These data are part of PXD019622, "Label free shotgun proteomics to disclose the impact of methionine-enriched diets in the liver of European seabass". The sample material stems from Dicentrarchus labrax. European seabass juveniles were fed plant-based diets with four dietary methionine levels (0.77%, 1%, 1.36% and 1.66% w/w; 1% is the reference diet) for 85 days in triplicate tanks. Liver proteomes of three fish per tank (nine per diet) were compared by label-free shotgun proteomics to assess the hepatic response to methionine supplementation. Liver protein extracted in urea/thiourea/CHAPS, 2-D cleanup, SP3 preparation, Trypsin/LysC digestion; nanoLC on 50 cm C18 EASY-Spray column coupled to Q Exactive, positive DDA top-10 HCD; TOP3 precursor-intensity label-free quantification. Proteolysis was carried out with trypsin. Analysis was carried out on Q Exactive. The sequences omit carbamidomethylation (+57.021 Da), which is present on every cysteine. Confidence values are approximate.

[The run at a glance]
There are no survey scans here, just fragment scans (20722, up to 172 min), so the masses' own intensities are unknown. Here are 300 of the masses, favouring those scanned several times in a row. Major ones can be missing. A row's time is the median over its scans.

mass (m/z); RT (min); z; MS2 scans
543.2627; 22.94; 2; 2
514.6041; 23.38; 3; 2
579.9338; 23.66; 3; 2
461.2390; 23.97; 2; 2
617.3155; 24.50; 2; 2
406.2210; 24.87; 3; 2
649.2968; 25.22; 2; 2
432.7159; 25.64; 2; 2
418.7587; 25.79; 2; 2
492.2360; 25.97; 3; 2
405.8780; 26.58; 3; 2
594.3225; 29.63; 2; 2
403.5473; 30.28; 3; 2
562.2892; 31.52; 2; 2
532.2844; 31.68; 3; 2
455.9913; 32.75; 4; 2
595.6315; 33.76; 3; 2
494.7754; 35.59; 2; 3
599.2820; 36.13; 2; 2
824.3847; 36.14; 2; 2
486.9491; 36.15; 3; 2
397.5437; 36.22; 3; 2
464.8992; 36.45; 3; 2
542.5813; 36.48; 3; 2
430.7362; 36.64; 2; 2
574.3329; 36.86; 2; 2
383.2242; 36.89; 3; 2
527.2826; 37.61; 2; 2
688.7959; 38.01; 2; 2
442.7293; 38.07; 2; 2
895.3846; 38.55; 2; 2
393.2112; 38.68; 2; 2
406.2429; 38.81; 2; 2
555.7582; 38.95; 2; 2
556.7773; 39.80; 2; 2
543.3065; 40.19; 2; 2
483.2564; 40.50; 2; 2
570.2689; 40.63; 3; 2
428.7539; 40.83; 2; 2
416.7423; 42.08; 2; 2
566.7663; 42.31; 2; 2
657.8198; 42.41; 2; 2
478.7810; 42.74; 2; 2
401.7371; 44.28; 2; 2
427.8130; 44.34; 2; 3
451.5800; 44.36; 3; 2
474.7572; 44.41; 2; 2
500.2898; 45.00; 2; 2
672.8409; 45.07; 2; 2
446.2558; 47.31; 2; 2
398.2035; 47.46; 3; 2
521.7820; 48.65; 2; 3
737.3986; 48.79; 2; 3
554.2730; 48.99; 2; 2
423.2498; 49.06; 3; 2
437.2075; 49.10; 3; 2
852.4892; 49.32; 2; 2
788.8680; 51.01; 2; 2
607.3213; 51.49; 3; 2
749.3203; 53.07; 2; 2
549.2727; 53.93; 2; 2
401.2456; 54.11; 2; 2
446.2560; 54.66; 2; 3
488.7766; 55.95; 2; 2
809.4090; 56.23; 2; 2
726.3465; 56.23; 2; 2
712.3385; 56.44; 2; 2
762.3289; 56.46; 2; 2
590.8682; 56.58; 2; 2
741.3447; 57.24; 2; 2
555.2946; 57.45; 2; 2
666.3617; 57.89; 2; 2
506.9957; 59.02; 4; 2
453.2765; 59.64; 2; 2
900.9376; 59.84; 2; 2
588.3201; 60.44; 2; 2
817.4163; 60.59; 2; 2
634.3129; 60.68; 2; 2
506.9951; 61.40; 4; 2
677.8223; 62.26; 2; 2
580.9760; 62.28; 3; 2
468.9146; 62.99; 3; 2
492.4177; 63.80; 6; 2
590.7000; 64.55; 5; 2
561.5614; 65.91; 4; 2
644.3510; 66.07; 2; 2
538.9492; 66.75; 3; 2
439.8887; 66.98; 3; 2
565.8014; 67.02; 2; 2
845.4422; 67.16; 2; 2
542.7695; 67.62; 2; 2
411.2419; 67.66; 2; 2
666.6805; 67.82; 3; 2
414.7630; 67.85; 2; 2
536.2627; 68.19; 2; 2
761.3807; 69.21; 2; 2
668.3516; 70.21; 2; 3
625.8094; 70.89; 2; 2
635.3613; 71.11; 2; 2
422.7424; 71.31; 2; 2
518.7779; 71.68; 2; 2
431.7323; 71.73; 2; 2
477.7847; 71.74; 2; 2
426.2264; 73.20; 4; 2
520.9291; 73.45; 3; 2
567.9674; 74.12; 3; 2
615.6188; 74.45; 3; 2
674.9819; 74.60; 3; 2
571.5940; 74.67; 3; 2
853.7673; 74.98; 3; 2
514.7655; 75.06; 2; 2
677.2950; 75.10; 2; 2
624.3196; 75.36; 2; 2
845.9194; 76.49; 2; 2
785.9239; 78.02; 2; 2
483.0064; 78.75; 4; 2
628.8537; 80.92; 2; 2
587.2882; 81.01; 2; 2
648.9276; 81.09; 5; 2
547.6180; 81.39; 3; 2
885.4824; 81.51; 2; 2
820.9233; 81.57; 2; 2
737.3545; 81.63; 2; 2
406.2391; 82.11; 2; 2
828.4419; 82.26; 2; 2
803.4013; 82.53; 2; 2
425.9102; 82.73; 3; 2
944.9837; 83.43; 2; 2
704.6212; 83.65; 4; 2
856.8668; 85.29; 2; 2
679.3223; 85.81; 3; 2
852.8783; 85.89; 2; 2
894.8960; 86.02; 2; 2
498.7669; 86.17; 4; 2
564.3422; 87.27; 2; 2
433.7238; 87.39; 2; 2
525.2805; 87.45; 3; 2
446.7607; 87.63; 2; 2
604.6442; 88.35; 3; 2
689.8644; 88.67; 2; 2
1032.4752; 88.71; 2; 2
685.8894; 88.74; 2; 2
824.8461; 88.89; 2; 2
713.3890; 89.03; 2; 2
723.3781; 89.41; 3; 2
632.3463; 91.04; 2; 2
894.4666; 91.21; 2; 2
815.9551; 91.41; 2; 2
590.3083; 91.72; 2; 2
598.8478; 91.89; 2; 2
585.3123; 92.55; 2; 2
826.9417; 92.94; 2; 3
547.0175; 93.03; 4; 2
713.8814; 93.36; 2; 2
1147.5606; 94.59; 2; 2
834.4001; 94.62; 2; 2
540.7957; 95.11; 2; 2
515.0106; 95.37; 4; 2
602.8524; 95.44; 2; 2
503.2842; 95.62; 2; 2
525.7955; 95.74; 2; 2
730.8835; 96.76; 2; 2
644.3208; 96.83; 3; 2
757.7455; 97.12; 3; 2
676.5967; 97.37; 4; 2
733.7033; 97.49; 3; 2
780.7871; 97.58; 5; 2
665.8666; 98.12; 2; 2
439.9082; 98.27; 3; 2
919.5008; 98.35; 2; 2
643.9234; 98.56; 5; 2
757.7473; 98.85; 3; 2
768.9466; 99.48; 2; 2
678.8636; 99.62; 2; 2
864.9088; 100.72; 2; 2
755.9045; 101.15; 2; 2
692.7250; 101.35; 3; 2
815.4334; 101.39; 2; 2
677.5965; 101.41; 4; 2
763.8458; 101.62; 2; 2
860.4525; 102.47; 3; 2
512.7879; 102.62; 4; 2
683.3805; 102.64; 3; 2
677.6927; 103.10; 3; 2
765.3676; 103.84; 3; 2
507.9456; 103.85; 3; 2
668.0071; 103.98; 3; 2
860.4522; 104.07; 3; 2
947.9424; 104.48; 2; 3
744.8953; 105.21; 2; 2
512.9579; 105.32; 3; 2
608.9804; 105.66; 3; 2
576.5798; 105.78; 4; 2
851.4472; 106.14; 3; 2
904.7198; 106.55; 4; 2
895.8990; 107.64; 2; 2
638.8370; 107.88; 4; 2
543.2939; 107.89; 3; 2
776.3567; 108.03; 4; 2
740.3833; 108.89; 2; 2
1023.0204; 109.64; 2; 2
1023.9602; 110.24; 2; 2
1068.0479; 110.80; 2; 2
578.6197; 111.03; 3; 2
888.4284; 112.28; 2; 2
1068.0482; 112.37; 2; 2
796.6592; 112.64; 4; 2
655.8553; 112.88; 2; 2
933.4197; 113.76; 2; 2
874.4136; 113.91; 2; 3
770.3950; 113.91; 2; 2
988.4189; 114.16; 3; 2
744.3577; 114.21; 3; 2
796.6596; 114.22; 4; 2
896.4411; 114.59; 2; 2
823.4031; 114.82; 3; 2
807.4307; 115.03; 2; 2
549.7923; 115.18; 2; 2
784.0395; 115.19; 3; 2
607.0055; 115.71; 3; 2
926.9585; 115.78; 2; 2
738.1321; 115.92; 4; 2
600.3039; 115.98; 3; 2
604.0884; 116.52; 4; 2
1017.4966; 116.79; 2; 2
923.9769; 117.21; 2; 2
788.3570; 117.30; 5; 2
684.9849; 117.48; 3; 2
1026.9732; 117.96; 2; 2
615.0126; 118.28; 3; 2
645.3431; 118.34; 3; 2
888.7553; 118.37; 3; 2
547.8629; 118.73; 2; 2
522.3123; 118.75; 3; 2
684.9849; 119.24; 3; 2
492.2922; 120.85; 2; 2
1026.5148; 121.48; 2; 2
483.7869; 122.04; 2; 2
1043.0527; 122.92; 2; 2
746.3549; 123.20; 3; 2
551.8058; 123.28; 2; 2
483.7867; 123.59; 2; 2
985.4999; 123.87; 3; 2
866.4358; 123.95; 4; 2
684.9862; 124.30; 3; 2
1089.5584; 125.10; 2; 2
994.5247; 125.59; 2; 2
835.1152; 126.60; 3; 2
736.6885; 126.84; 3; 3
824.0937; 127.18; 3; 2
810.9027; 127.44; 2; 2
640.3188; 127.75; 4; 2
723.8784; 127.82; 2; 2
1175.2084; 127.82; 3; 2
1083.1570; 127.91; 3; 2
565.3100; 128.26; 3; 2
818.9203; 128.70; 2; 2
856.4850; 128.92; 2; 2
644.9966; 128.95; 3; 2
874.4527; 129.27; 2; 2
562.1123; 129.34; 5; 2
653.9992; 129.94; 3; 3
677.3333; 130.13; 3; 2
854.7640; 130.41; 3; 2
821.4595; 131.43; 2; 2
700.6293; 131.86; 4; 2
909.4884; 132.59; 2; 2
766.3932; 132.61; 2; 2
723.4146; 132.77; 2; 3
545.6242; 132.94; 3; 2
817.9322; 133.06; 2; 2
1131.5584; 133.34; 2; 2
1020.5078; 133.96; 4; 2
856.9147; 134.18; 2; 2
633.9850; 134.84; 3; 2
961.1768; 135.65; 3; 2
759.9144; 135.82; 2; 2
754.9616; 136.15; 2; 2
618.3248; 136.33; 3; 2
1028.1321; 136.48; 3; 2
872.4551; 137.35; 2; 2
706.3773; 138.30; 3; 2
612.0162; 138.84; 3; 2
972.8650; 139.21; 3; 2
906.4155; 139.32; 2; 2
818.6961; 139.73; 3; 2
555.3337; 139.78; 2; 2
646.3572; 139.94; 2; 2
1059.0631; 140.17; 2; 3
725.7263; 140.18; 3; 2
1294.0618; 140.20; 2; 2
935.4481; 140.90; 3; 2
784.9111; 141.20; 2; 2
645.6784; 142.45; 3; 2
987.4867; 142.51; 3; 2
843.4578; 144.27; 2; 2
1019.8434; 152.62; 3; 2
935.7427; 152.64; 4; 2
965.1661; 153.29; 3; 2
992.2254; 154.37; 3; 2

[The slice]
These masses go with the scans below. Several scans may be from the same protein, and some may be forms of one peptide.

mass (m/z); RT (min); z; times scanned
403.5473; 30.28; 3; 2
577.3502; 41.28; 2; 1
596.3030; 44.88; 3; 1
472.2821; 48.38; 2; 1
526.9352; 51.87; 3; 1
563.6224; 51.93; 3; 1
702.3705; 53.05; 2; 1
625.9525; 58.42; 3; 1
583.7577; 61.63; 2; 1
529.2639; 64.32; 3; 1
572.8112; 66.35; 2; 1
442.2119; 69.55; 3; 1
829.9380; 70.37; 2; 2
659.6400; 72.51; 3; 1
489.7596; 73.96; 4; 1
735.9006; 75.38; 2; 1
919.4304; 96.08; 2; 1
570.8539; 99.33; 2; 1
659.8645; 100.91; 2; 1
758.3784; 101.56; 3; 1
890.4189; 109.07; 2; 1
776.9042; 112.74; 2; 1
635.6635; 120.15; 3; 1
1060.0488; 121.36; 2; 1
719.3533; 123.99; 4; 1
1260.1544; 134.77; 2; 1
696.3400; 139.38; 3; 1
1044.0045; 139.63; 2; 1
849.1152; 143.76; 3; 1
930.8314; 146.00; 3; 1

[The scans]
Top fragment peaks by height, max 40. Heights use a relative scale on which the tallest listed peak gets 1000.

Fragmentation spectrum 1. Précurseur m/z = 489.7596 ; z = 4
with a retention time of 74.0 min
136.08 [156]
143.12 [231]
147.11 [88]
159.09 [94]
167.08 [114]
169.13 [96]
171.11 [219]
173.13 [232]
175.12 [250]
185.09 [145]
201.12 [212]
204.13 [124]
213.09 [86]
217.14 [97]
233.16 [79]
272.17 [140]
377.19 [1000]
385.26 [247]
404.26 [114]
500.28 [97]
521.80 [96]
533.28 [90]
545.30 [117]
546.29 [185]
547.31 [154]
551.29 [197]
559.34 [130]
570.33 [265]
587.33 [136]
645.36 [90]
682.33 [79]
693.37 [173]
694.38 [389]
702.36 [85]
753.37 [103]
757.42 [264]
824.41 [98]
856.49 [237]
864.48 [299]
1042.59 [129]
Call: RYGPLDDPSVVEKDLPR - 0.99
Ion assignments: 136.08 = Y immonium, 167.08 = int PS-H2O, 175.12 = y1, 185.09 = int PS, 213.09 = int DP, 272.17 = y2, 377.19 = b3, 385.26 = y3, 500.28 = y4, 521.80 = y9^2+, 546.29 = y15^3+, 559.34 = a5, 570.33 = y10^2+, 587.33 = b5, 702.36 = b6, 757.42 = y6, 856.49 = y7, 1042.59 = y9

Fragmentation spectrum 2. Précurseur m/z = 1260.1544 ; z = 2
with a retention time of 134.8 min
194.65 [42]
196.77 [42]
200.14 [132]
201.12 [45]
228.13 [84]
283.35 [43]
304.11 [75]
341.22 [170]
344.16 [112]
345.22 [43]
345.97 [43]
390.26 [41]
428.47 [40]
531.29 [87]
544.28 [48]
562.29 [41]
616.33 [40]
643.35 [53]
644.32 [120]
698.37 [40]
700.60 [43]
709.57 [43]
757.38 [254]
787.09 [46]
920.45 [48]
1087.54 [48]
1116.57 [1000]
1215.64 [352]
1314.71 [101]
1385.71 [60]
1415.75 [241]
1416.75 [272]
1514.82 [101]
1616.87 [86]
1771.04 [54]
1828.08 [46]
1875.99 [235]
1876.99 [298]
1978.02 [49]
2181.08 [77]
Call: NLLSDTPYTVTVVPVYPEGEGLR - 0.99
Ion assignments: 200.14 = a2, 201.12 = int LS, 228.13 = b2, 304.11 = int SDT, 341.22 = b3, 345.22 = y3, 531.29 = y5, 562.29 = int PYTVT, 616.33 = a6, 644.32 = b6, 757.38 = y7, 920.45 = y8, 1087.54 = b10-NH3, 1116.57 = y10, 1215.64 = y11, 1314.71 = y12, 1415.75 = y13, 1416.75 = y13 iso1, 1514.82 = y14, 1875.99 = y17, 1876.99 = y17 iso1

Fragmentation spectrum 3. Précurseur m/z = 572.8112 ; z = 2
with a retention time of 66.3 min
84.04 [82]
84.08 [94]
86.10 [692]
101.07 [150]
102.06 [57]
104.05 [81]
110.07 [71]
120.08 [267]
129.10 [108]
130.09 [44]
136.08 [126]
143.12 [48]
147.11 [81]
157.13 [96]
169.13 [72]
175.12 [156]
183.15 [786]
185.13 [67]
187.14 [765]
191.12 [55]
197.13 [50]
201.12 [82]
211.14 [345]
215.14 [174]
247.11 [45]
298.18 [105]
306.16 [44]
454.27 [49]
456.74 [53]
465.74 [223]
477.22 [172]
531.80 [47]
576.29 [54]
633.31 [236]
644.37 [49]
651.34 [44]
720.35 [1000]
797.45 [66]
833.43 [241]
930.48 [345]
Call: TLPLSGVGNMR - 0.99
Ion assignments: 86.10 = L/I immonium, 104.05 = M immonium, 175.12 = y1, 183.15 = int LP-CO, 187.14 = a2, 197.13 = b2-H2O, 201.12 = int LS, 211.14 = int LP, 215.14 = b2, 298.18 = int PLS, 306.16 = y2, 454.27 = int PLSGV, 456.74 = y9-H2O^2+, 465.74 = y9^2+, 477.22 = y4, 576.29 = y5, 633.31 = y6, 720.35 = y7, 833.43 = y8, 930.48 = y9

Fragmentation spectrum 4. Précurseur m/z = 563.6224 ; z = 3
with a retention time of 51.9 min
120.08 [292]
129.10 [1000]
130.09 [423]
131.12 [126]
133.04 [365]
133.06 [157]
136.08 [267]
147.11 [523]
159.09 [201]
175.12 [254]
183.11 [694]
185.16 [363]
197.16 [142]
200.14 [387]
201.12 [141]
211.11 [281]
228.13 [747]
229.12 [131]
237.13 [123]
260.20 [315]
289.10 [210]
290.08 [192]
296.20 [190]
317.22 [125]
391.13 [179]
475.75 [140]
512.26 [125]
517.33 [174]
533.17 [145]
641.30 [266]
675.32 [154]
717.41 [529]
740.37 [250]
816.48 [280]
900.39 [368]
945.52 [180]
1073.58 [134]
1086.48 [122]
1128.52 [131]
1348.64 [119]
Call: LNIDCQEVAEKEIK - 0.99
Ion assignments: 129.10 = y1-H2O, 130.09 = y1-NH3, 133.04 = C(cam) immonium, 147.11 = y1, 200.14 = a2, 211.11 = b2-NH3, 228.13 = b2, 260.20 = y2, 517.33 = y4, 533.17 = int DCQE, 717.41 = y6, 816.48 = y7, 945.52 = y8, 1073.58 = y9, 1348.64 = y11

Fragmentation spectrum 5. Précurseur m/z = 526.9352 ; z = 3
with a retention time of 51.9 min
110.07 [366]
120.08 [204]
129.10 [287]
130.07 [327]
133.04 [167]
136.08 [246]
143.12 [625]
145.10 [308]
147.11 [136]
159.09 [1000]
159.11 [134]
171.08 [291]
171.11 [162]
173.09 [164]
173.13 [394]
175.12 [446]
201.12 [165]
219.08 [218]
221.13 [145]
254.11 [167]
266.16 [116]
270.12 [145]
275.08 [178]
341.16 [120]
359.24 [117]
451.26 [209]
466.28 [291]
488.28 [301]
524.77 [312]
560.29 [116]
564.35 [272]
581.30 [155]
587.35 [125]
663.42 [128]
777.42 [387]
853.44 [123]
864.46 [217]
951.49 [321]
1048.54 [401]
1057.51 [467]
Call: ATWTAPSSPVDKYR - 0.99
Ion assignments: 136.08 = Y immonium, 145.10 = a2, 159.09 = W immonium, 173.09 = b2, 175.12 = y1, 341.16 = b3-H2O, 466.28 = y3, 524.77 = y9^2+, 560.29 = y10^2+, 581.30 = y4, 864.46 = y7, 951.49 = y8, 1048.54 = y9
Further peaks fit a co-eluting peptide: AVDMSYDHKPEDEVELAR, charge 4, m/z 526.75; its peaks: 171.11 = b2, 359.24 = y3, 488.28 = y4, 587.35 = y5, 1057.51 = y9

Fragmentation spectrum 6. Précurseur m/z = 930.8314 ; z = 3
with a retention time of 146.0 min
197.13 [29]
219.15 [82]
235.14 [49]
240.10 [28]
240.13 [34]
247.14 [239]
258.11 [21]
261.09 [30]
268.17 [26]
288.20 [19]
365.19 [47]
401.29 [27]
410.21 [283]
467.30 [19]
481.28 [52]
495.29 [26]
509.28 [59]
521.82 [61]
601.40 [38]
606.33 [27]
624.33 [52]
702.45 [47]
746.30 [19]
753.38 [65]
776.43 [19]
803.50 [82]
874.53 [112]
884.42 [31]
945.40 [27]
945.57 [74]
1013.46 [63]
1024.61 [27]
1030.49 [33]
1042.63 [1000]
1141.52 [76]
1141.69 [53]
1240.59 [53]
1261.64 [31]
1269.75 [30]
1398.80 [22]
Call: VFYVPVAGGLEEMEQVPAATTSIILR - 0.99
Ion assignments: 197.13 = int VP, 219.15 = a2, 240.10 = int EQ-H2O, 240.13 = int PAA, 247.14 = b2, 258.11 = int EQ, 261.09 = int EM, 268.17 = int PVA, 288.20 = y2, 401.29 = y3, 410.21 = b3, 481.28 = a4, 495.29 = int PVAGGL, 509.28 = b4, 521.82 = y10^2+, 601.40 = y5, 606.33 = b5, 702.45 = y6, 776.43 = b7, 803.50 = y7, 874.53 = y8, 945.57 = y9, 1024.61 = y10-H2O, 1042.63 = y10, 1141.69 = y11, 1261.64 = b12, 1269.75 = y12, 1398.80 = y13

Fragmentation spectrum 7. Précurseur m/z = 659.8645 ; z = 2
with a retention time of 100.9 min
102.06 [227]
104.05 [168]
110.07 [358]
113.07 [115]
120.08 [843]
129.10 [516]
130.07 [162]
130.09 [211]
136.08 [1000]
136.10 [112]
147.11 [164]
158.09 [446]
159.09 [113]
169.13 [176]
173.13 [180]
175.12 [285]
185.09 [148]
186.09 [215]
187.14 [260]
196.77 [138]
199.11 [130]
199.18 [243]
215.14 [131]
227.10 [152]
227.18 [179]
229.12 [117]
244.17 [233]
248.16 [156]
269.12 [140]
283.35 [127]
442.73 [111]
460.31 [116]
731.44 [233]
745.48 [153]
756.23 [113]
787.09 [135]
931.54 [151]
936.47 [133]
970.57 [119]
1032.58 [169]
Call: NATTDALTAVLTK - 0.99
Ion assignments: 129.10 = y1-H2O, 130.09 = y1-NH3, 147.11 = y1, 158.09 = a2, 186.09 = b2, 248.16 = y2, 269.12 = b3-H2O, 460.31 = y4, 745.48 = y7, 931.54 = y9, 1032.58 = y10

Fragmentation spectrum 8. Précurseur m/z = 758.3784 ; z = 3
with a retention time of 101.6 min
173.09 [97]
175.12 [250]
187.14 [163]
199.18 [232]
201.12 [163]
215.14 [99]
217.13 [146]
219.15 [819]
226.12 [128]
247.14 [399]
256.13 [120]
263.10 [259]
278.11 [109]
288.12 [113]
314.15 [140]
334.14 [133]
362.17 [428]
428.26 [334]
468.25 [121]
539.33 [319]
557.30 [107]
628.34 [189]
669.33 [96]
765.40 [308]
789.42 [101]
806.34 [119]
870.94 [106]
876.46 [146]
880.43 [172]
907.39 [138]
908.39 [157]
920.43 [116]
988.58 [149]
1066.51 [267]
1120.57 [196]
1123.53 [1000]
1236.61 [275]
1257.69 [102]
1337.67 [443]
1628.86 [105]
Call: VFDATTSTLTIGWDHAEGPVR - 0.99
Ion assignments: 173.09 = int AT, 175.12 = y1, 187.14 = int TL-CO, 215.14 = int TL, 219.15 = a2, 247.14 = b2, 263.10 = int FD, 288.12 = int DAT, 334.14 = int FDA, 362.17 = b3, 428.26 = y4, 557.30 = y5, 628.34 = y6, 669.33 = y12^2+, 765.40 = y7, 880.43 = y8, 1066.51 = y9, 1123.53 = y10, 1236.61 = y11, 1337.67 = y12

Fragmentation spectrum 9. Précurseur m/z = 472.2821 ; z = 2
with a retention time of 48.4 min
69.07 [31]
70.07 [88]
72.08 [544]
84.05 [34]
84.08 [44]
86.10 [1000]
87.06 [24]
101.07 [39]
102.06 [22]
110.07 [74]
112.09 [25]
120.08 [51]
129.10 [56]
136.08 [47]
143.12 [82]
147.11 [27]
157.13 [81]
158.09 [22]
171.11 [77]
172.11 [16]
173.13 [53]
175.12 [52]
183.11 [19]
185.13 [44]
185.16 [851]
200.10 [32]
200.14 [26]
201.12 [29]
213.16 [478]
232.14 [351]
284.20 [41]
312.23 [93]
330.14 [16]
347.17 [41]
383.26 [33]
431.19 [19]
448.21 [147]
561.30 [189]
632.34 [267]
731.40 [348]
Call: VIVAITDGR - 0.99
Ion assignments: 72.08 = V immonium, 86.10 = L/I immonium, 112.09 = R-NH3 immonium, 143.12 = int VA-CO, 157.13 = int AI-CO, 158.09 = y1-NH3, 171.11 = int VA, 175.12 = y1, 185.13 = int AI, 185.16 = a2, 213.16 = b2, 232.14 = y2, 284.20 = int IVA, 312.23 = b3, 330.14 = y3-NH3, 347.17 = y3, 383.26 = b4, 431.19 = y4-NH3, 448.21 = y4, 561.30 = y5, 632.34 = y6, 731.40 = y7

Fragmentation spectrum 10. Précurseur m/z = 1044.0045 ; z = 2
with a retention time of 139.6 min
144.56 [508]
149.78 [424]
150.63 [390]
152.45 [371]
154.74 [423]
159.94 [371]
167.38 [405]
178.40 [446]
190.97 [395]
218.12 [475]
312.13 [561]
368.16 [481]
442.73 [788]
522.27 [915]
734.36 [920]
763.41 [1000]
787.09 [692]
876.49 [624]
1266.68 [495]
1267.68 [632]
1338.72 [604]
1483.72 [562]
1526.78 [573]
Call: GGNTMTGMALNYILQNNFK - 0.60; else something else - 0.40
Ion assignments: 312.13 = b4-H2O, 522.27 = y4, 763.41 = y6, 876.49 = y7, 1266.68 = y10, 1267.68 = y10 iso1

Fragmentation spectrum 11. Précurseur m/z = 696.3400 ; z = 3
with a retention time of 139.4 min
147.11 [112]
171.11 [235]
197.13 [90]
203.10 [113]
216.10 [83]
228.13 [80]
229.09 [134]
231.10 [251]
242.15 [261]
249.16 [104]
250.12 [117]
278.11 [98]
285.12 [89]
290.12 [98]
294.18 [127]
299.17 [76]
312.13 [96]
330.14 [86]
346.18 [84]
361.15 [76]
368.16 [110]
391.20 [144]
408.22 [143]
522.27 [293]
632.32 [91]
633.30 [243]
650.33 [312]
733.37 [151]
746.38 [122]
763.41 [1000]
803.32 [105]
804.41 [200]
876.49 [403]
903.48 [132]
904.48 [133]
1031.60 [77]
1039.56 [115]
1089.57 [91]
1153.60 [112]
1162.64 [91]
Call: GGNTMTGMALNYILQNNFK - 0.99
Ion assignments: 147.11 = y1, 216.10 = int NT, 228.13 = int LN, 229.09 = b3, 250.12 = int NY-CO, 278.11 = int NY, 290.12 = int MTG, 294.18 = y2, 299.17 = int ALN, 312.13 = b4-H2O, 330.14 = b4, 361.15 = int TGMA, 391.20 = y3-NH3, 408.22 = y3, 522.27 = y4, 633.30 = y5-NH3, 650.33 = y5, 746.38 = y6-NH3, 763.41 = y6, 803.32 = b9-H2O, 876.49 = y7, 1039.56 = y8, 1153.60 = y9
Further peaks fit a co-eluting peptide: GIAVALAQTGLSVVAVETQEK, charge 3, m/z 695.39; its peaks: 171.11 = b2, 242.15 = b3, 733.37 = y6, 804.41 = y7, 903.48 = y8, 1089.57 = y10

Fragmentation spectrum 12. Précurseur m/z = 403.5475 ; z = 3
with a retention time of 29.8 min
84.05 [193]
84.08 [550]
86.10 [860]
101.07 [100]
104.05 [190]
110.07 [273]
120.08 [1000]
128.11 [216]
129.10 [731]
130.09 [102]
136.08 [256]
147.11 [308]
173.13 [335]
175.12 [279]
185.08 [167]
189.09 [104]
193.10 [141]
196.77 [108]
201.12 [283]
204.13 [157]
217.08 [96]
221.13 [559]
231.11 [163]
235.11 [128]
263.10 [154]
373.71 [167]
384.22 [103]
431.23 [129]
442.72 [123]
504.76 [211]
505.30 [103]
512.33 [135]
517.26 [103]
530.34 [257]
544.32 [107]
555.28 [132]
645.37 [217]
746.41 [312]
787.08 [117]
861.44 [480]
Call: VTFDTDQVKR - 0.99
Ion assignments: 84.05 = Q-NH3 immonium, 84.08 = K-NH3 immonium, 101.07 = Q immonium, 120.08 = F immonium, 173.13 = a2, 175.12 = y1, 201.12 = b2, 373.71 = y6^2+, 431.23 = y7^2+, 504.76 = y8^2+, 512.33 = y4-H2O, 530.34 = y4, 555.28 = y9^2+, 645.37 = y5, 746.41 = y6, 861.44 = y7

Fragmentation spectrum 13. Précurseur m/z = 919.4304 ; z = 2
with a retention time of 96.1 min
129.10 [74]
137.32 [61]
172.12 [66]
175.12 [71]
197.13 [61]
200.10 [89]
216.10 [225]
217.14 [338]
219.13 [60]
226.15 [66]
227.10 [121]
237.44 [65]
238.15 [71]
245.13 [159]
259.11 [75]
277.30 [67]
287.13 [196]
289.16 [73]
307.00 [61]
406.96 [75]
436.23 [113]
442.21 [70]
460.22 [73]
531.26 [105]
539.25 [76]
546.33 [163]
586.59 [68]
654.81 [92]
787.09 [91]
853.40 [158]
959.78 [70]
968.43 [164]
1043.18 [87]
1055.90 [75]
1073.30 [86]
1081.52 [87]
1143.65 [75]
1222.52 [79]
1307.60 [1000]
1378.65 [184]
Call: MISQAPELDTAMNFNR - 0.99
Ion assignments: 175.12 = y1, 200.10 = int QA, 216.10 = int SQ, 217.14 = a2, 227.10 = int PE, 245.13 = b2, 287.13 = int SQA, 289.16 = y2, 436.23 = y3, 442.21 = b4-H2O, 460.22 = b4, 531.26 = b5, 853.40 = y7, 968.43 = y8, 1081.52 = y9, 1307.60 = y11, 1378.65 = y12

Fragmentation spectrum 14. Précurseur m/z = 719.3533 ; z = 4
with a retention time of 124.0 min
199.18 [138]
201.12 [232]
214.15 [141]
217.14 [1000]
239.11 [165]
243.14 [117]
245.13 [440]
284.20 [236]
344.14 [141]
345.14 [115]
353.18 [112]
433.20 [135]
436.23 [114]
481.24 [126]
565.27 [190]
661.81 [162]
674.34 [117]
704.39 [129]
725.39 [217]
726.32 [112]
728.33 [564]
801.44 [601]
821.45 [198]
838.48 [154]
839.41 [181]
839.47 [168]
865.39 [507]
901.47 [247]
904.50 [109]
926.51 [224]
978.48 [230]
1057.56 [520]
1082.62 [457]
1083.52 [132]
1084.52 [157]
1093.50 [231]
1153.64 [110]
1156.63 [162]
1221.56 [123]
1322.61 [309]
Call: IMLITHMQDLQEVTQDLHYENFR - 0.90
Ion assignments: 201.12 = int VT, 217.14 = a2, 239.11 = int TH, 245.13 = b2, 345.14 = int TQD, 433.20 = y6^2+, 436.23 = y3, 565.27 = y4, 661.81 = y10^2+, 728.33 = y5, 865.39 = y6, 978.48 = y7, 1093.50 = y8, 1221.56 = y9, 1322.61 = y10

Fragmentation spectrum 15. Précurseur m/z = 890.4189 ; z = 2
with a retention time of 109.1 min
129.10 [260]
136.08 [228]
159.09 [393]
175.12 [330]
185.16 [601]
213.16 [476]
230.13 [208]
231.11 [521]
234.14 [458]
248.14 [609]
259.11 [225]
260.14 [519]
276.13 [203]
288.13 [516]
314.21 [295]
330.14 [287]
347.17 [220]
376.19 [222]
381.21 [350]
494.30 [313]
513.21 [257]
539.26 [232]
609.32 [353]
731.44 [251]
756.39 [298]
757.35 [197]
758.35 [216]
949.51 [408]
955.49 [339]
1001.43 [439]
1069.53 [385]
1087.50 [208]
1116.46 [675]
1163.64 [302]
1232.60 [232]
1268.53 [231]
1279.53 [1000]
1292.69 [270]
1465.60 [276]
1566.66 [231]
Call: QFANSYNAQFDLFSK - 0.99
Ion assignments: 129.10 = y1-H2O, 136.08 = Y immonium, 234.14 = y2, 248.14 = a2, 259.11 = b2-NH3, 276.13 = b2, 330.14 = b3-NH3, 347.17 = b3, 381.21 = y3, 494.30 = y4, 609.32 = y5, 756.39 = y6, 955.49 = y8, 1069.53 = y9, 1232.60 = y10, 1268.53 = b11-H2O

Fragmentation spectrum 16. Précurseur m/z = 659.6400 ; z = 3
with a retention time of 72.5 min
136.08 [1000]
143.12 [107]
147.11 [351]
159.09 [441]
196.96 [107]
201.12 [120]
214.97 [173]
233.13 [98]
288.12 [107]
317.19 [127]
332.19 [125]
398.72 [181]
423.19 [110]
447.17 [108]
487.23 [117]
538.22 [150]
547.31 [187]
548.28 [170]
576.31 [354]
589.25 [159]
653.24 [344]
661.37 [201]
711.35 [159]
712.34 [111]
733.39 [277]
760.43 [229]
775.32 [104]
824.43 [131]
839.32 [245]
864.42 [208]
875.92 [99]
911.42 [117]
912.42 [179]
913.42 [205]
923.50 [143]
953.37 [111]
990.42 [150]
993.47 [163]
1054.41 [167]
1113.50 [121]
Call: DNTRPGANSAEMWSEAIK - 0.90
Ion assignments: 147.11 = y1, 159.09 = W immonium, 288.12 = int SAE, 447.17 = int EMW, 487.23 = b4, 547.31 = y5, 712.34 = b7, 733.39 = y6, 864.42 = y7, 913.42 = b9, 993.47 = y8, 1113.50 = b11

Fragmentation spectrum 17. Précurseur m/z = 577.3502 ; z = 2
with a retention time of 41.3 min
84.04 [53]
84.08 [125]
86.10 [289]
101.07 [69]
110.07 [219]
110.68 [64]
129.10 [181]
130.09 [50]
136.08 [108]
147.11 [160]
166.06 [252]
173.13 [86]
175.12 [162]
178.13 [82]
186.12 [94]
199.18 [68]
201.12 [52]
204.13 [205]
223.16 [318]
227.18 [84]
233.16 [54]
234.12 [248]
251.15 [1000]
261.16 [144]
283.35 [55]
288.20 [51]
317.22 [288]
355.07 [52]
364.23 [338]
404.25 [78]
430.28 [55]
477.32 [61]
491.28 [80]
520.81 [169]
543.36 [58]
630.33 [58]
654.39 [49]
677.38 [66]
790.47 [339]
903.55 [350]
Call: LHILVSSTGVK - 0.98
Ion assignments: 84.08 = K-NH3 immonium, 86.10 = L/I immonium, 110.07 = H immonium, 129.10 = y1-H2O, 130.09 = y1-NH3, 147.11 = y1, 199.18 = int IL-CO, 223.16 = a2, 227.18 = int IL, 251.15 = b2, 364.23 = b3, 404.25 = y4, 477.32 = b4, 491.28 = y5, 520.81 = y10^2+, 677.38 = y7, 790.47 = y8, 903.55 = y9

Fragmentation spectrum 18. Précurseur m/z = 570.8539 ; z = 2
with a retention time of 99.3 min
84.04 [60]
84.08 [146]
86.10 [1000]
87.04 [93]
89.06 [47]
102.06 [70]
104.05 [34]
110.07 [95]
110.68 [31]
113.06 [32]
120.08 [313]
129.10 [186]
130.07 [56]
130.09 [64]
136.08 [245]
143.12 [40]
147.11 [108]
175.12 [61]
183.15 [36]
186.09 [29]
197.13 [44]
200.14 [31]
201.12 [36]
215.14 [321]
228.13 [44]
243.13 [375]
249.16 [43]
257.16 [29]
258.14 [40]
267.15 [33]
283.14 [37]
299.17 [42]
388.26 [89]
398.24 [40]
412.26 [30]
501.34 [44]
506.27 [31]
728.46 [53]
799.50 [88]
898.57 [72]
Call: IEVANLLLQK - 0.99
Ion assignments: 84.04 = E-H2O immonium, 84.08 = K-NH3 immonium, 86.10 = L/I immonium, 102.06 = E immonium, 129.10 = y1-H2O, 130.09 = y1-NH3, 147.11 = y1, 186.09 = int AN, 200.14 = int NL-CO, 215.14 = a2, 228.13 = int NL, 243.13 = b2, 257.16 = y2-H2O, 258.14 = y2-NH3, 299.17 = int ANL, 388.26 = y3, 398.24 = int VANL, 412.26 = int ANLL, 501.34 = y4, 728.46 = y6, 799.50 = y7, 898.57 = y8

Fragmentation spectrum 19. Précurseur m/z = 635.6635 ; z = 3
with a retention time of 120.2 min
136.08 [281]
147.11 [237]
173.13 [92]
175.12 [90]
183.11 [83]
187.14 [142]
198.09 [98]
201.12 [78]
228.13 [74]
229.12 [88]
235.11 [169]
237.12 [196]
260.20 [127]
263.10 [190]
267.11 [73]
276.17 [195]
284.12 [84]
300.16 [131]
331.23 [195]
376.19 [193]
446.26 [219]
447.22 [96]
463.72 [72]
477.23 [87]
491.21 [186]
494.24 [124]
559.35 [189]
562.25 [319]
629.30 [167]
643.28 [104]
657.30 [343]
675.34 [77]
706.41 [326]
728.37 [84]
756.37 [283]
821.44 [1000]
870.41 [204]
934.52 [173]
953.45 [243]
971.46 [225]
Call: LNEHYVNTLDFLDAIK - 0.99
Ion assignments: 136.08 = Y immonium, 147.11 = y1, 201.12 = int LD-CO, 228.13 = b2, 229.12 = int LD, 235.11 = int DF-CO, 260.20 = y2, 263.10 = int DF, 267.11 = int EH, 300.16 = int LDA, 331.23 = y3, 376.19 = int LDF, 446.26 = y4, 447.22 = int FLDA, 477.23 = b8-H2O^2+, 491.21 = int DFLD, 494.24 = b4, 559.35 = y5, 629.30 = a5, 657.30 = b5, 706.41 = y6, 728.37 = a6, 756.37 = b6, 821.44 = y7, 870.41 = b7, 934.52 = y8, 953.45 = b8-H2O, 971.46 = b8

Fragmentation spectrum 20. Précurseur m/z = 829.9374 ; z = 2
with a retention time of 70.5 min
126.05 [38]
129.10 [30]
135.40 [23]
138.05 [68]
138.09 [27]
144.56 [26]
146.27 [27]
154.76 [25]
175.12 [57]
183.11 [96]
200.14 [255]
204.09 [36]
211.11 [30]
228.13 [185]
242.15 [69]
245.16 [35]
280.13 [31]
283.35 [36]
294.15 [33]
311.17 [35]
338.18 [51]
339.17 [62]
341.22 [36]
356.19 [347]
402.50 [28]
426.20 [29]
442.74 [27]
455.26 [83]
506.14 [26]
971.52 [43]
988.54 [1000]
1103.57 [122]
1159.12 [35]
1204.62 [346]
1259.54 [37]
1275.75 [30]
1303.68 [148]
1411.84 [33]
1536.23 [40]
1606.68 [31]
Call: NLQVTDPTTSTLNVR - 0.90
Ion assignments: 175.12 = y1, 200.14 = a2, 211.11 = b2-NH3, 228.13 = b2, 242.15 = int LQ, 338.18 = b3-H2O, 339.17 = b3-NH3, 341.22 = int LQV, 356.19 = b3, 455.26 = b4, 988.54 = y9, 1103.57 = y10, 1204.62 = y11, 1303.68 = y12

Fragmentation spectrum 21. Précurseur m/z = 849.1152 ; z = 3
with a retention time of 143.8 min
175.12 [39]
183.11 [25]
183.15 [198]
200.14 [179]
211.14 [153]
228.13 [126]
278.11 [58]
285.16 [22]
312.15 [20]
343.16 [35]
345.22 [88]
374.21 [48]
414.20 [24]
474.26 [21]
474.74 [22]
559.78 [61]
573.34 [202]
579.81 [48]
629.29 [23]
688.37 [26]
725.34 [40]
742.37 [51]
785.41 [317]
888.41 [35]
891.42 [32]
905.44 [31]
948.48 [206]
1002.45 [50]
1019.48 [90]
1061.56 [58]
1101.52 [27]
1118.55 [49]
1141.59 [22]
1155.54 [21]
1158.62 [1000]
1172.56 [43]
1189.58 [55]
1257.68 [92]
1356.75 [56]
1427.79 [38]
Call: NLDANTLYNVAVVPIYPDVEGIR - 0.99
Ion assignments: 175.12 = y1, 183.15 = int PI-CO, 200.14 = a2, 211.14 = int PI, 228.13 = b2, 278.11 = int YN, 285.16 = int NVA, 312.15 = int PDV, 343.16 = b3, 345.22 = y3, 374.21 = int PIY, 414.20 = b4, 474.26 = y4, 474.74 = y8^2+, 573.34 = y5, 579.81 = y10^2+, 629.29 = b6, 688.37 = y6, 725.34 = b7-NH3, 742.37 = b7, 785.41 = y7, 888.41 = b8-NH3, 905.44 = b8, 948.48 = y8, 1002.45 = b9-NH3, 1019.48 = b9, 1061.56 = y9, 1101.52 = b10-NH3, 1118.55 = b10, 1141.59 = y10-NH3, 1158.62 = y10, 1172.56 = b11-NH3, 1189.58 = b11, 1257.68 = y11, 1356.75 = y12, 1427.79 = y13

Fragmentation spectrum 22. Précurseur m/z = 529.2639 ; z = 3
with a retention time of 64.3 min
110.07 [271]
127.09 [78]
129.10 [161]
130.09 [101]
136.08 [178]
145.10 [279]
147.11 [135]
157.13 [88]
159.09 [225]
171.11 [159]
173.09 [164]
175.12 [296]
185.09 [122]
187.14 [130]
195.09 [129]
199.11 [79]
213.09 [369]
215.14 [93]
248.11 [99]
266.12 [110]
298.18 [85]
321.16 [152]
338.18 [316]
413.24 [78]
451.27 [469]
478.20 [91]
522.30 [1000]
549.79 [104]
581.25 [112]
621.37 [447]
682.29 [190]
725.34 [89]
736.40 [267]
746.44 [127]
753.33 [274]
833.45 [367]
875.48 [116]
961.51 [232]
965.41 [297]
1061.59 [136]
Call: ATWEHGAPDVALYR - 0.99
Ion assignments: 110.07 = H immonium, 136.08 = Y immonium, 145.10 = a2, 159.09 = W immonium, 171.11 = int VA, 173.09 = b2, 175.12 = y1, 185.09 = int PD-CO, 195.09 = int HG, 213.09 = int PD, 266.12 = int HGA, 321.16 = y2-NH3, 338.18 = y2, 451.27 = y3, 522.30 = y4, 549.79 = y10^2+, 621.37 = y5, 682.29 = b6, 725.34 = a7, 736.40 = y6, 753.33 = b7, 833.45 = y7, 961.51 = y9, 965.41 = b9

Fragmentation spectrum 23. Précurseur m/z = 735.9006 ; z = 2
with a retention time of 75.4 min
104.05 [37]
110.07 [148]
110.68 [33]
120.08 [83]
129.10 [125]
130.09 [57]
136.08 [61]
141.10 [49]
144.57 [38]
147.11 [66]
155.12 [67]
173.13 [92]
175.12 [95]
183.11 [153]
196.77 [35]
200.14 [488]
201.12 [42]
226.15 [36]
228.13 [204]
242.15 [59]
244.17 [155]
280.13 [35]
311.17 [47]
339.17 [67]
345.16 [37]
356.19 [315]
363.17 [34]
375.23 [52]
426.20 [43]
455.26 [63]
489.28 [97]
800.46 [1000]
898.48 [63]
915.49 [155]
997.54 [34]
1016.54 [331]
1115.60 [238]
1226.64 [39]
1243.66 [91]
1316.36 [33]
Call: NLQVTDPTINSLR - 0.99
Ion assignments: 173.13 = int VT-CO, 175.12 = y1, 183.11 = int VT-H2O, 200.14 = a2, 201.12 = int VT, 228.13 = b2, 242.15 = int LQ, 339.17 = b3-NH3, 356.19 = b3, 375.23 = y3, 455.26 = b4, 489.28 = y4, 800.46 = y7, 915.49 = y8, 1016.54 = y9, 1115.60 = y10, 1226.64 = y11-NH3, 1243.66 = y11

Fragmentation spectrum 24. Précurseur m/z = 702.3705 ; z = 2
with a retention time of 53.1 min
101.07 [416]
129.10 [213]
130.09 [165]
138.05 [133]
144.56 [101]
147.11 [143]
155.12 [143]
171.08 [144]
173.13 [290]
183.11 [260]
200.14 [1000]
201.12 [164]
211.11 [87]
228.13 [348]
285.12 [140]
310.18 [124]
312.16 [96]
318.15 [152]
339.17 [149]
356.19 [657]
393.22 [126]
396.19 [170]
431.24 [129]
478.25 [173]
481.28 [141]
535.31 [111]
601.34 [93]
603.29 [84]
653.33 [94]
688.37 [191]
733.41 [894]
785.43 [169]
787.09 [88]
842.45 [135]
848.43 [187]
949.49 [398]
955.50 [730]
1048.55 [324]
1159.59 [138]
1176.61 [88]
Call: NLQVTDPTTSSLK - 0.99
Ion assignments: 101.07 = Q immonium, 129.10 = y1-H2O, 130.09 = y1-NH3, 147.11 = y1, 173.13 = int VT-CO, 183.11 = int VT-H2O, 200.14 = a2, 201.12 = int VT, 211.11 = b2-NH3, 228.13 = b2, 339.17 = b3-NH3, 356.19 = b3, 535.31 = y5, 733.41 = y7, 848.43 = y8, 949.49 = y9, 1048.55 = y10, 1159.59 = y11-NH3, 1176.61 = y11

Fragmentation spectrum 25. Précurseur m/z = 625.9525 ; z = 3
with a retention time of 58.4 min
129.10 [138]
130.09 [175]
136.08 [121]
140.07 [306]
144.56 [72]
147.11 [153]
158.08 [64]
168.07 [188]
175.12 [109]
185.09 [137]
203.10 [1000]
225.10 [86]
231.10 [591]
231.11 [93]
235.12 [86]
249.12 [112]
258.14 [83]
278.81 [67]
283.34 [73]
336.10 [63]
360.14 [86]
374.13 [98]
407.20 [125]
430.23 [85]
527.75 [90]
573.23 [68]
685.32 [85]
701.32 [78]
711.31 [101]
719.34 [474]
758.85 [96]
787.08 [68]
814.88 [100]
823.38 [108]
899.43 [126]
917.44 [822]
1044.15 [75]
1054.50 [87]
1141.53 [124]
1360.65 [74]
Call: TEEFDLSHPTPSQMEK - 0.99
Ion assignments: 129.10 = y1-H2O, 130.09 = y1-NH3, 147.11 = y1, 185.09 = int PS, 203.10 = a2, 225.10 = int SH, 231.10 = b2, 235.12 = int HP, 258.14 = y2-H2O, 360.14 = b3, 407.20 = y3, 527.75 = y9^2+, 573.23 = int PSQME, 685.32 = y12^2+, 701.32 = y6-H2O, 719.34 = y6, 758.85 = y13^2+, 823.38 = y14^2+, 899.43 = y8-H2O, 917.44 = y8, 1054.50 = y9, 1141.53 = y10

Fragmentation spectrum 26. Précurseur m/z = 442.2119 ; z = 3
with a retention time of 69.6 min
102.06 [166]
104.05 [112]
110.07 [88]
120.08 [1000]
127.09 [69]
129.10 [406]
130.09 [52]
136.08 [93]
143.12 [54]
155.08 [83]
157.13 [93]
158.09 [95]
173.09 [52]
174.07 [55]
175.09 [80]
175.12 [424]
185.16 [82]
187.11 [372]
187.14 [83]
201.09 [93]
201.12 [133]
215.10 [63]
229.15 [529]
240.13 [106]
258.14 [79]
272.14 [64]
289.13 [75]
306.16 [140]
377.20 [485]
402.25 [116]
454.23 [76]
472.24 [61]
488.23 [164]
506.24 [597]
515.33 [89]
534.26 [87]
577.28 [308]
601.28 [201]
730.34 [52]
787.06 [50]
Call: DVKEEFAEAMR - 0.99
Ion assignments: 102.06 = E immonium, 104.05 = M immonium, 120.08 = F immonium, 158.09 = y1-NH3, 173.09 = int AE-CO, 175.12 = y1, 187.11 = a2, 201.09 = int AE, 215.10 = b2, 240.13 = int KE-H2O, 258.14 = int KE, 289.13 = y2-NH3, 306.16 = y2, 377.20 = y3, 454.23 = b4-H2O, 472.24 = b4, 488.23 = y4-H2O, 506.24 = y4, 534.26 = int KEEF, 577.28 = y5, 601.28 = b5, 730.34 = b6-H2O

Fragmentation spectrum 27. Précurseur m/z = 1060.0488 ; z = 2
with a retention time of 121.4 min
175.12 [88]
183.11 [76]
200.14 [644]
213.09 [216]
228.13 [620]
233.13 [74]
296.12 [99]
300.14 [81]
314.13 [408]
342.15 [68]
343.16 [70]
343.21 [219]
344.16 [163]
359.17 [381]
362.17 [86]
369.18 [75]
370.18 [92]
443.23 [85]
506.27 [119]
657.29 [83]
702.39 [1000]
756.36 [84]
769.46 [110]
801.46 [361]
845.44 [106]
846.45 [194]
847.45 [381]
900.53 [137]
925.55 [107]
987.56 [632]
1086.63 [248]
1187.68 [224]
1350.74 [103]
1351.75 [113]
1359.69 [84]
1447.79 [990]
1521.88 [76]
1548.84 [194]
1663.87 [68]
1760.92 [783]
Call: NLMPDTPYTVSVVPVYPAR - 0.99
Ion assignments: 175.12 = y1, 200.14 = a2, 213.09 = int PD, 228.13 = b2, 296.12 = int PDT-H2O, 314.13 = int PDT, 342.15 = b3-NH3, 343.21 = y3, 344.16 = int TPY-H2O, 359.17 = b3, 362.17 = int TPY, 506.27 = y4, 702.39 = y6, 801.46 = y7, 900.53 = y8, 987.56 = y9, 1086.63 = y10, 1187.68 = y11, 1350.74 = y12, 1351.75 = y12 iso1, 1447.79 = y13, 1548.84 = y14, 1663.87 = y15, 1760.92 = y16

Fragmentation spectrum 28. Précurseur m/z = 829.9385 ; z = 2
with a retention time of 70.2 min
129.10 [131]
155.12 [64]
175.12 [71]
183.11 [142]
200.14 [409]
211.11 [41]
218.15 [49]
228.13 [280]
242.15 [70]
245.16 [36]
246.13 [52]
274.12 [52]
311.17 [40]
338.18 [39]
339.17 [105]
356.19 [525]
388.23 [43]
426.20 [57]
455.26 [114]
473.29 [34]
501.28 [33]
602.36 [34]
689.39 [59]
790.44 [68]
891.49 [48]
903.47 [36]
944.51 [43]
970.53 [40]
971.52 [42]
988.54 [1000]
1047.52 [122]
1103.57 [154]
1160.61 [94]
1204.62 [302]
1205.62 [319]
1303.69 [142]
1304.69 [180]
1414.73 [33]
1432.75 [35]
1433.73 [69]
The same precursor as scan 20 and at about the same time. Shared peaks include scan 20's b2, b3, b4, y1, y9, y10, y11 and y12.
Call: NLQVTDPTTSTLNVR - 0.99
Ion assignments: 175.12 = y1, 200.14 = a2, 211.11 = b2-NH3, 228.13 = b2, 242.15 = int LQ, 338.18 = b3-H2O, 339.17 = b3-NH3, 356.19 = b3, 388.23 = y3, 455.26 = b4, 602.36 = y5, 689.39 = y6, 790.44 = y7, 891.49 = y8, 970.53 = y9-H2O, 971.52 = y9-NH3, 988.54 = y9, 1103.57 = y10, 1204.62 = y11, 1205.62 = y11 iso1, 1303.69 = y12, 1304.69 = y12 iso1, 1414.73 = y13-NH3

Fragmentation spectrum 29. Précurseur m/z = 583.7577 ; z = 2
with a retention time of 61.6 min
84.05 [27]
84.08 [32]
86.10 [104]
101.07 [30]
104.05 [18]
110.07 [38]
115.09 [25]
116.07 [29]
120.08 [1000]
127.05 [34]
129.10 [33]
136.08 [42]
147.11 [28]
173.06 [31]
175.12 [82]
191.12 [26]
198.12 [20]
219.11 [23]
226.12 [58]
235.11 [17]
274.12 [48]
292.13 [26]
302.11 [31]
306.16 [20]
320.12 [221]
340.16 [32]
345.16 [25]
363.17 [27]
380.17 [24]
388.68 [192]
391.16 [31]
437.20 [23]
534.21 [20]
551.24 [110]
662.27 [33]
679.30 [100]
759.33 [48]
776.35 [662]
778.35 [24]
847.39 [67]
Call: GDFAPQNMMR - 0.99
Ion assignments: 84.05 = Q-NH3 immonium, 101.07 = Q immonium, 104.05 = M immonium, 120.08 = F immonium, 173.06 = b2, 175.12 = y1, 191.12 = int FA-CO, 198.12 = int PQ-CO, 219.11 = int FA, 226.12 = int PQ, 292.13 = a3, 302.11 = b3-H2O, 306.16 = y2, 320.12 = b3, 340.16 = int PQN, 363.17 = a4, 380.17 = y6-NH3^2+, 388.68 = y6^2+, 391.16 = b4, 437.20 = y3, 534.21 = y4-NH3, 551.24 = y4, 662.27 = y5-NH3, 679.30 = y5, 759.33 = y6-NH3, 776.35 = y6, 847.39 = y7

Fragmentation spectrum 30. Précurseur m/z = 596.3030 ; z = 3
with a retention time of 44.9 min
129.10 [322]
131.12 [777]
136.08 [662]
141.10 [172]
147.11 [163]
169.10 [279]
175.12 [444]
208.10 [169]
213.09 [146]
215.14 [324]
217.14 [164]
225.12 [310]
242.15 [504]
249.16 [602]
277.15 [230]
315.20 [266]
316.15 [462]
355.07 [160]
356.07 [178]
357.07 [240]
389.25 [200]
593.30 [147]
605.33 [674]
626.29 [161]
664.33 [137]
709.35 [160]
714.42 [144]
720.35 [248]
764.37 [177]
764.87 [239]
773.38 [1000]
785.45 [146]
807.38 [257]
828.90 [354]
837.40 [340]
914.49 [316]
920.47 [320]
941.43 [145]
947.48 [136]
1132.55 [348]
Call: LQQERPDLSDSELTR - 0.99
Ion assignments: 175.12 = y1, 213.09 = int PD, 215.14 = int LT, 225.12 = b2-NH3, 242.15 = b2, 316.15 = int DLS, 389.25 = y3, 605.33 = y5, 709.35 = y12^2+, 720.35 = y6, 764.37 = y13-H2O^2+, 764.87 = y13-NH3^2+, 773.38 = y13^2+, 807.38 = y7, 828.90 = y14-NH3^2+, 837.40 = y14^2+, 920.47 = y8, 1132.55 = y10

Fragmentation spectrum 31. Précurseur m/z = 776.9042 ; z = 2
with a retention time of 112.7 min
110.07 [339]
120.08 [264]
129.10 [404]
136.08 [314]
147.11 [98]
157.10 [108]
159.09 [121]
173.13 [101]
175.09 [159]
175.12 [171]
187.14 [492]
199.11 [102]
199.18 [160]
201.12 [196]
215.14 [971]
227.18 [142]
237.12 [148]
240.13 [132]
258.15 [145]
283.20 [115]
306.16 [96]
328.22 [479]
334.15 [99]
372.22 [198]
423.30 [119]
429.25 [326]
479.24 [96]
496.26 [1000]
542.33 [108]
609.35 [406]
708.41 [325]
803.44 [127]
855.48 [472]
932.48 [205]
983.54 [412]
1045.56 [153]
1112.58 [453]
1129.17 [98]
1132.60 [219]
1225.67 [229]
Call: GVTYSLENFLGPQK - 0.99
Ion assignments: 120.08 = F immonium, 129.10 = a2, 136.08 = Y immonium, 147.11 = y1, 157.10 = b2, 240.13 = b3-H2O, 258.15 = b3, 372.22 = y3, 429.25 = y4, 542.33 = y5, 803.44 = y7, 932.48 = y8, 1045.56 = y9, 1132.60 = y10

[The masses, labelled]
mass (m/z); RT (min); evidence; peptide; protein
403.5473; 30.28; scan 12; VTFDTDQVKR; COL12A1
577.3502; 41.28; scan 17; LHILVSSTGVK; COL12A1
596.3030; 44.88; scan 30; LQQERPDLSDSELTR; ubtf
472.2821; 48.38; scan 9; VIVAITDGR; COL12A1
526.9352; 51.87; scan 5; ATWTAPSSPVDKYR; COL12A1
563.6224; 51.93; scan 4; LNIDCQEVAEKEIK; COL12A1
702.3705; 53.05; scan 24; NLQVTDPTTSSLK; COL12A1
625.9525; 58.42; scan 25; TEEFDLSHPTPSQMEK; tpp2
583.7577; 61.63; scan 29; GDFAPQNMMR; COL12A1
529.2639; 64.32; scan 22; ATWEHGAPDVALYR; COL12A1
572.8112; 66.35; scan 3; TLPLSGVGNMR; COL12A1
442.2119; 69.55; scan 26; DVKEEFAEAMR; tpp2
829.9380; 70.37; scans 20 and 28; NLQVTDPTTSTLNVR; COL12A1
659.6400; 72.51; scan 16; DNTRPGANSAEMWSEAIK; ddx1
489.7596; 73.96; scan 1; RYGPLDDPSVVEKDLPR; Glutathione peroxidase (A0A8J9RWX6)
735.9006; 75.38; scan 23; NLQVTDPTINSLR; COL12A1
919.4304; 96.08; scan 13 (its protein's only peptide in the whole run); MISQAPELDTAMNFNR; c1qb (rests on one peptide)
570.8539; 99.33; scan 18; IEVANLLLQK; ANK3
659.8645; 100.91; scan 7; NATTDALTAVLTK; ANK3
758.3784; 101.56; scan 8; VFDATTSTLTIGWDHAEGPVR; COL12A1
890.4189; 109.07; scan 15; QFANSYNAQFDLFSK; Glutathione peroxidase (A0A8J9RWX6)
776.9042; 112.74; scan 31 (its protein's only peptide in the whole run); GVTYSLENFLGPQK; PISD (rests on one peptide)
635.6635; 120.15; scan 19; LNEHYVNTLDFLDAIK; Isocitrate dehydrogenase [NADP] (A0A8P4KP57)
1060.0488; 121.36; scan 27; NLMPDTPYTVSVVPVYPAR; COL12A1
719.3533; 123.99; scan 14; IMLITHMQDLQEVTQDLHYENFR; septin2
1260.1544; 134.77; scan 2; NLLSDTPYTVTVVPVYPEGEGLR; COL12A1
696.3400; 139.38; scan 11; GGNTMTGMALNYILQNNFK; COL12A1
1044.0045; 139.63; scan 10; GGNTMTGMALNYILQNNFK (uncertain); COL12A1, if the peptide is right
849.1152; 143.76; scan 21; NLDANTLYNVAVVPIYPDVEGIR; COL12A1
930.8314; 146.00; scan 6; VFYVPVAGGLEEMEQVPAATTSIILR; COL12A1

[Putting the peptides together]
- Scans 1 and 15: 2 peptides of Glutathione peroxidase (A0A8J9RWX6). These scans cover residues 112-126 and 173-189 of its 191 residues.
- Scans 2, 3, 4, 5, 6, 8, 9, 11, 12, 17, 20, 21, 22, 23, 24, 27, 28 and 29: 17 peptides of Collagen alpha-1(XII) chain (COL12A1, A0A8C4ID54). These scans cover residues 1187-1205, 1318-1331, 1589-1602, 1874-1918, 1929-1939, 2027-2041, 2170-2192, 2207-2219, 2297-2309, 2350-2372, 2481-2501, 2880-2888, 3085-3094, 3103-3127 and 3351-3360 of its 3517 residues. Scan 10 may belong here too.
- Scans 7 and 18: 2 peptides of Ankyrin-3 (ANK3, E6ZHZ4). These scans cover residues 593-602 and 4173-4185 of its 4688 residues.
- Scans 25 and 26: 2 peptides of Tripeptidyl-peptidase 2 (tpp2, A0A8C4GJ14). These scans cover residues 153-168 and 1050-1060 of its 1297 residues.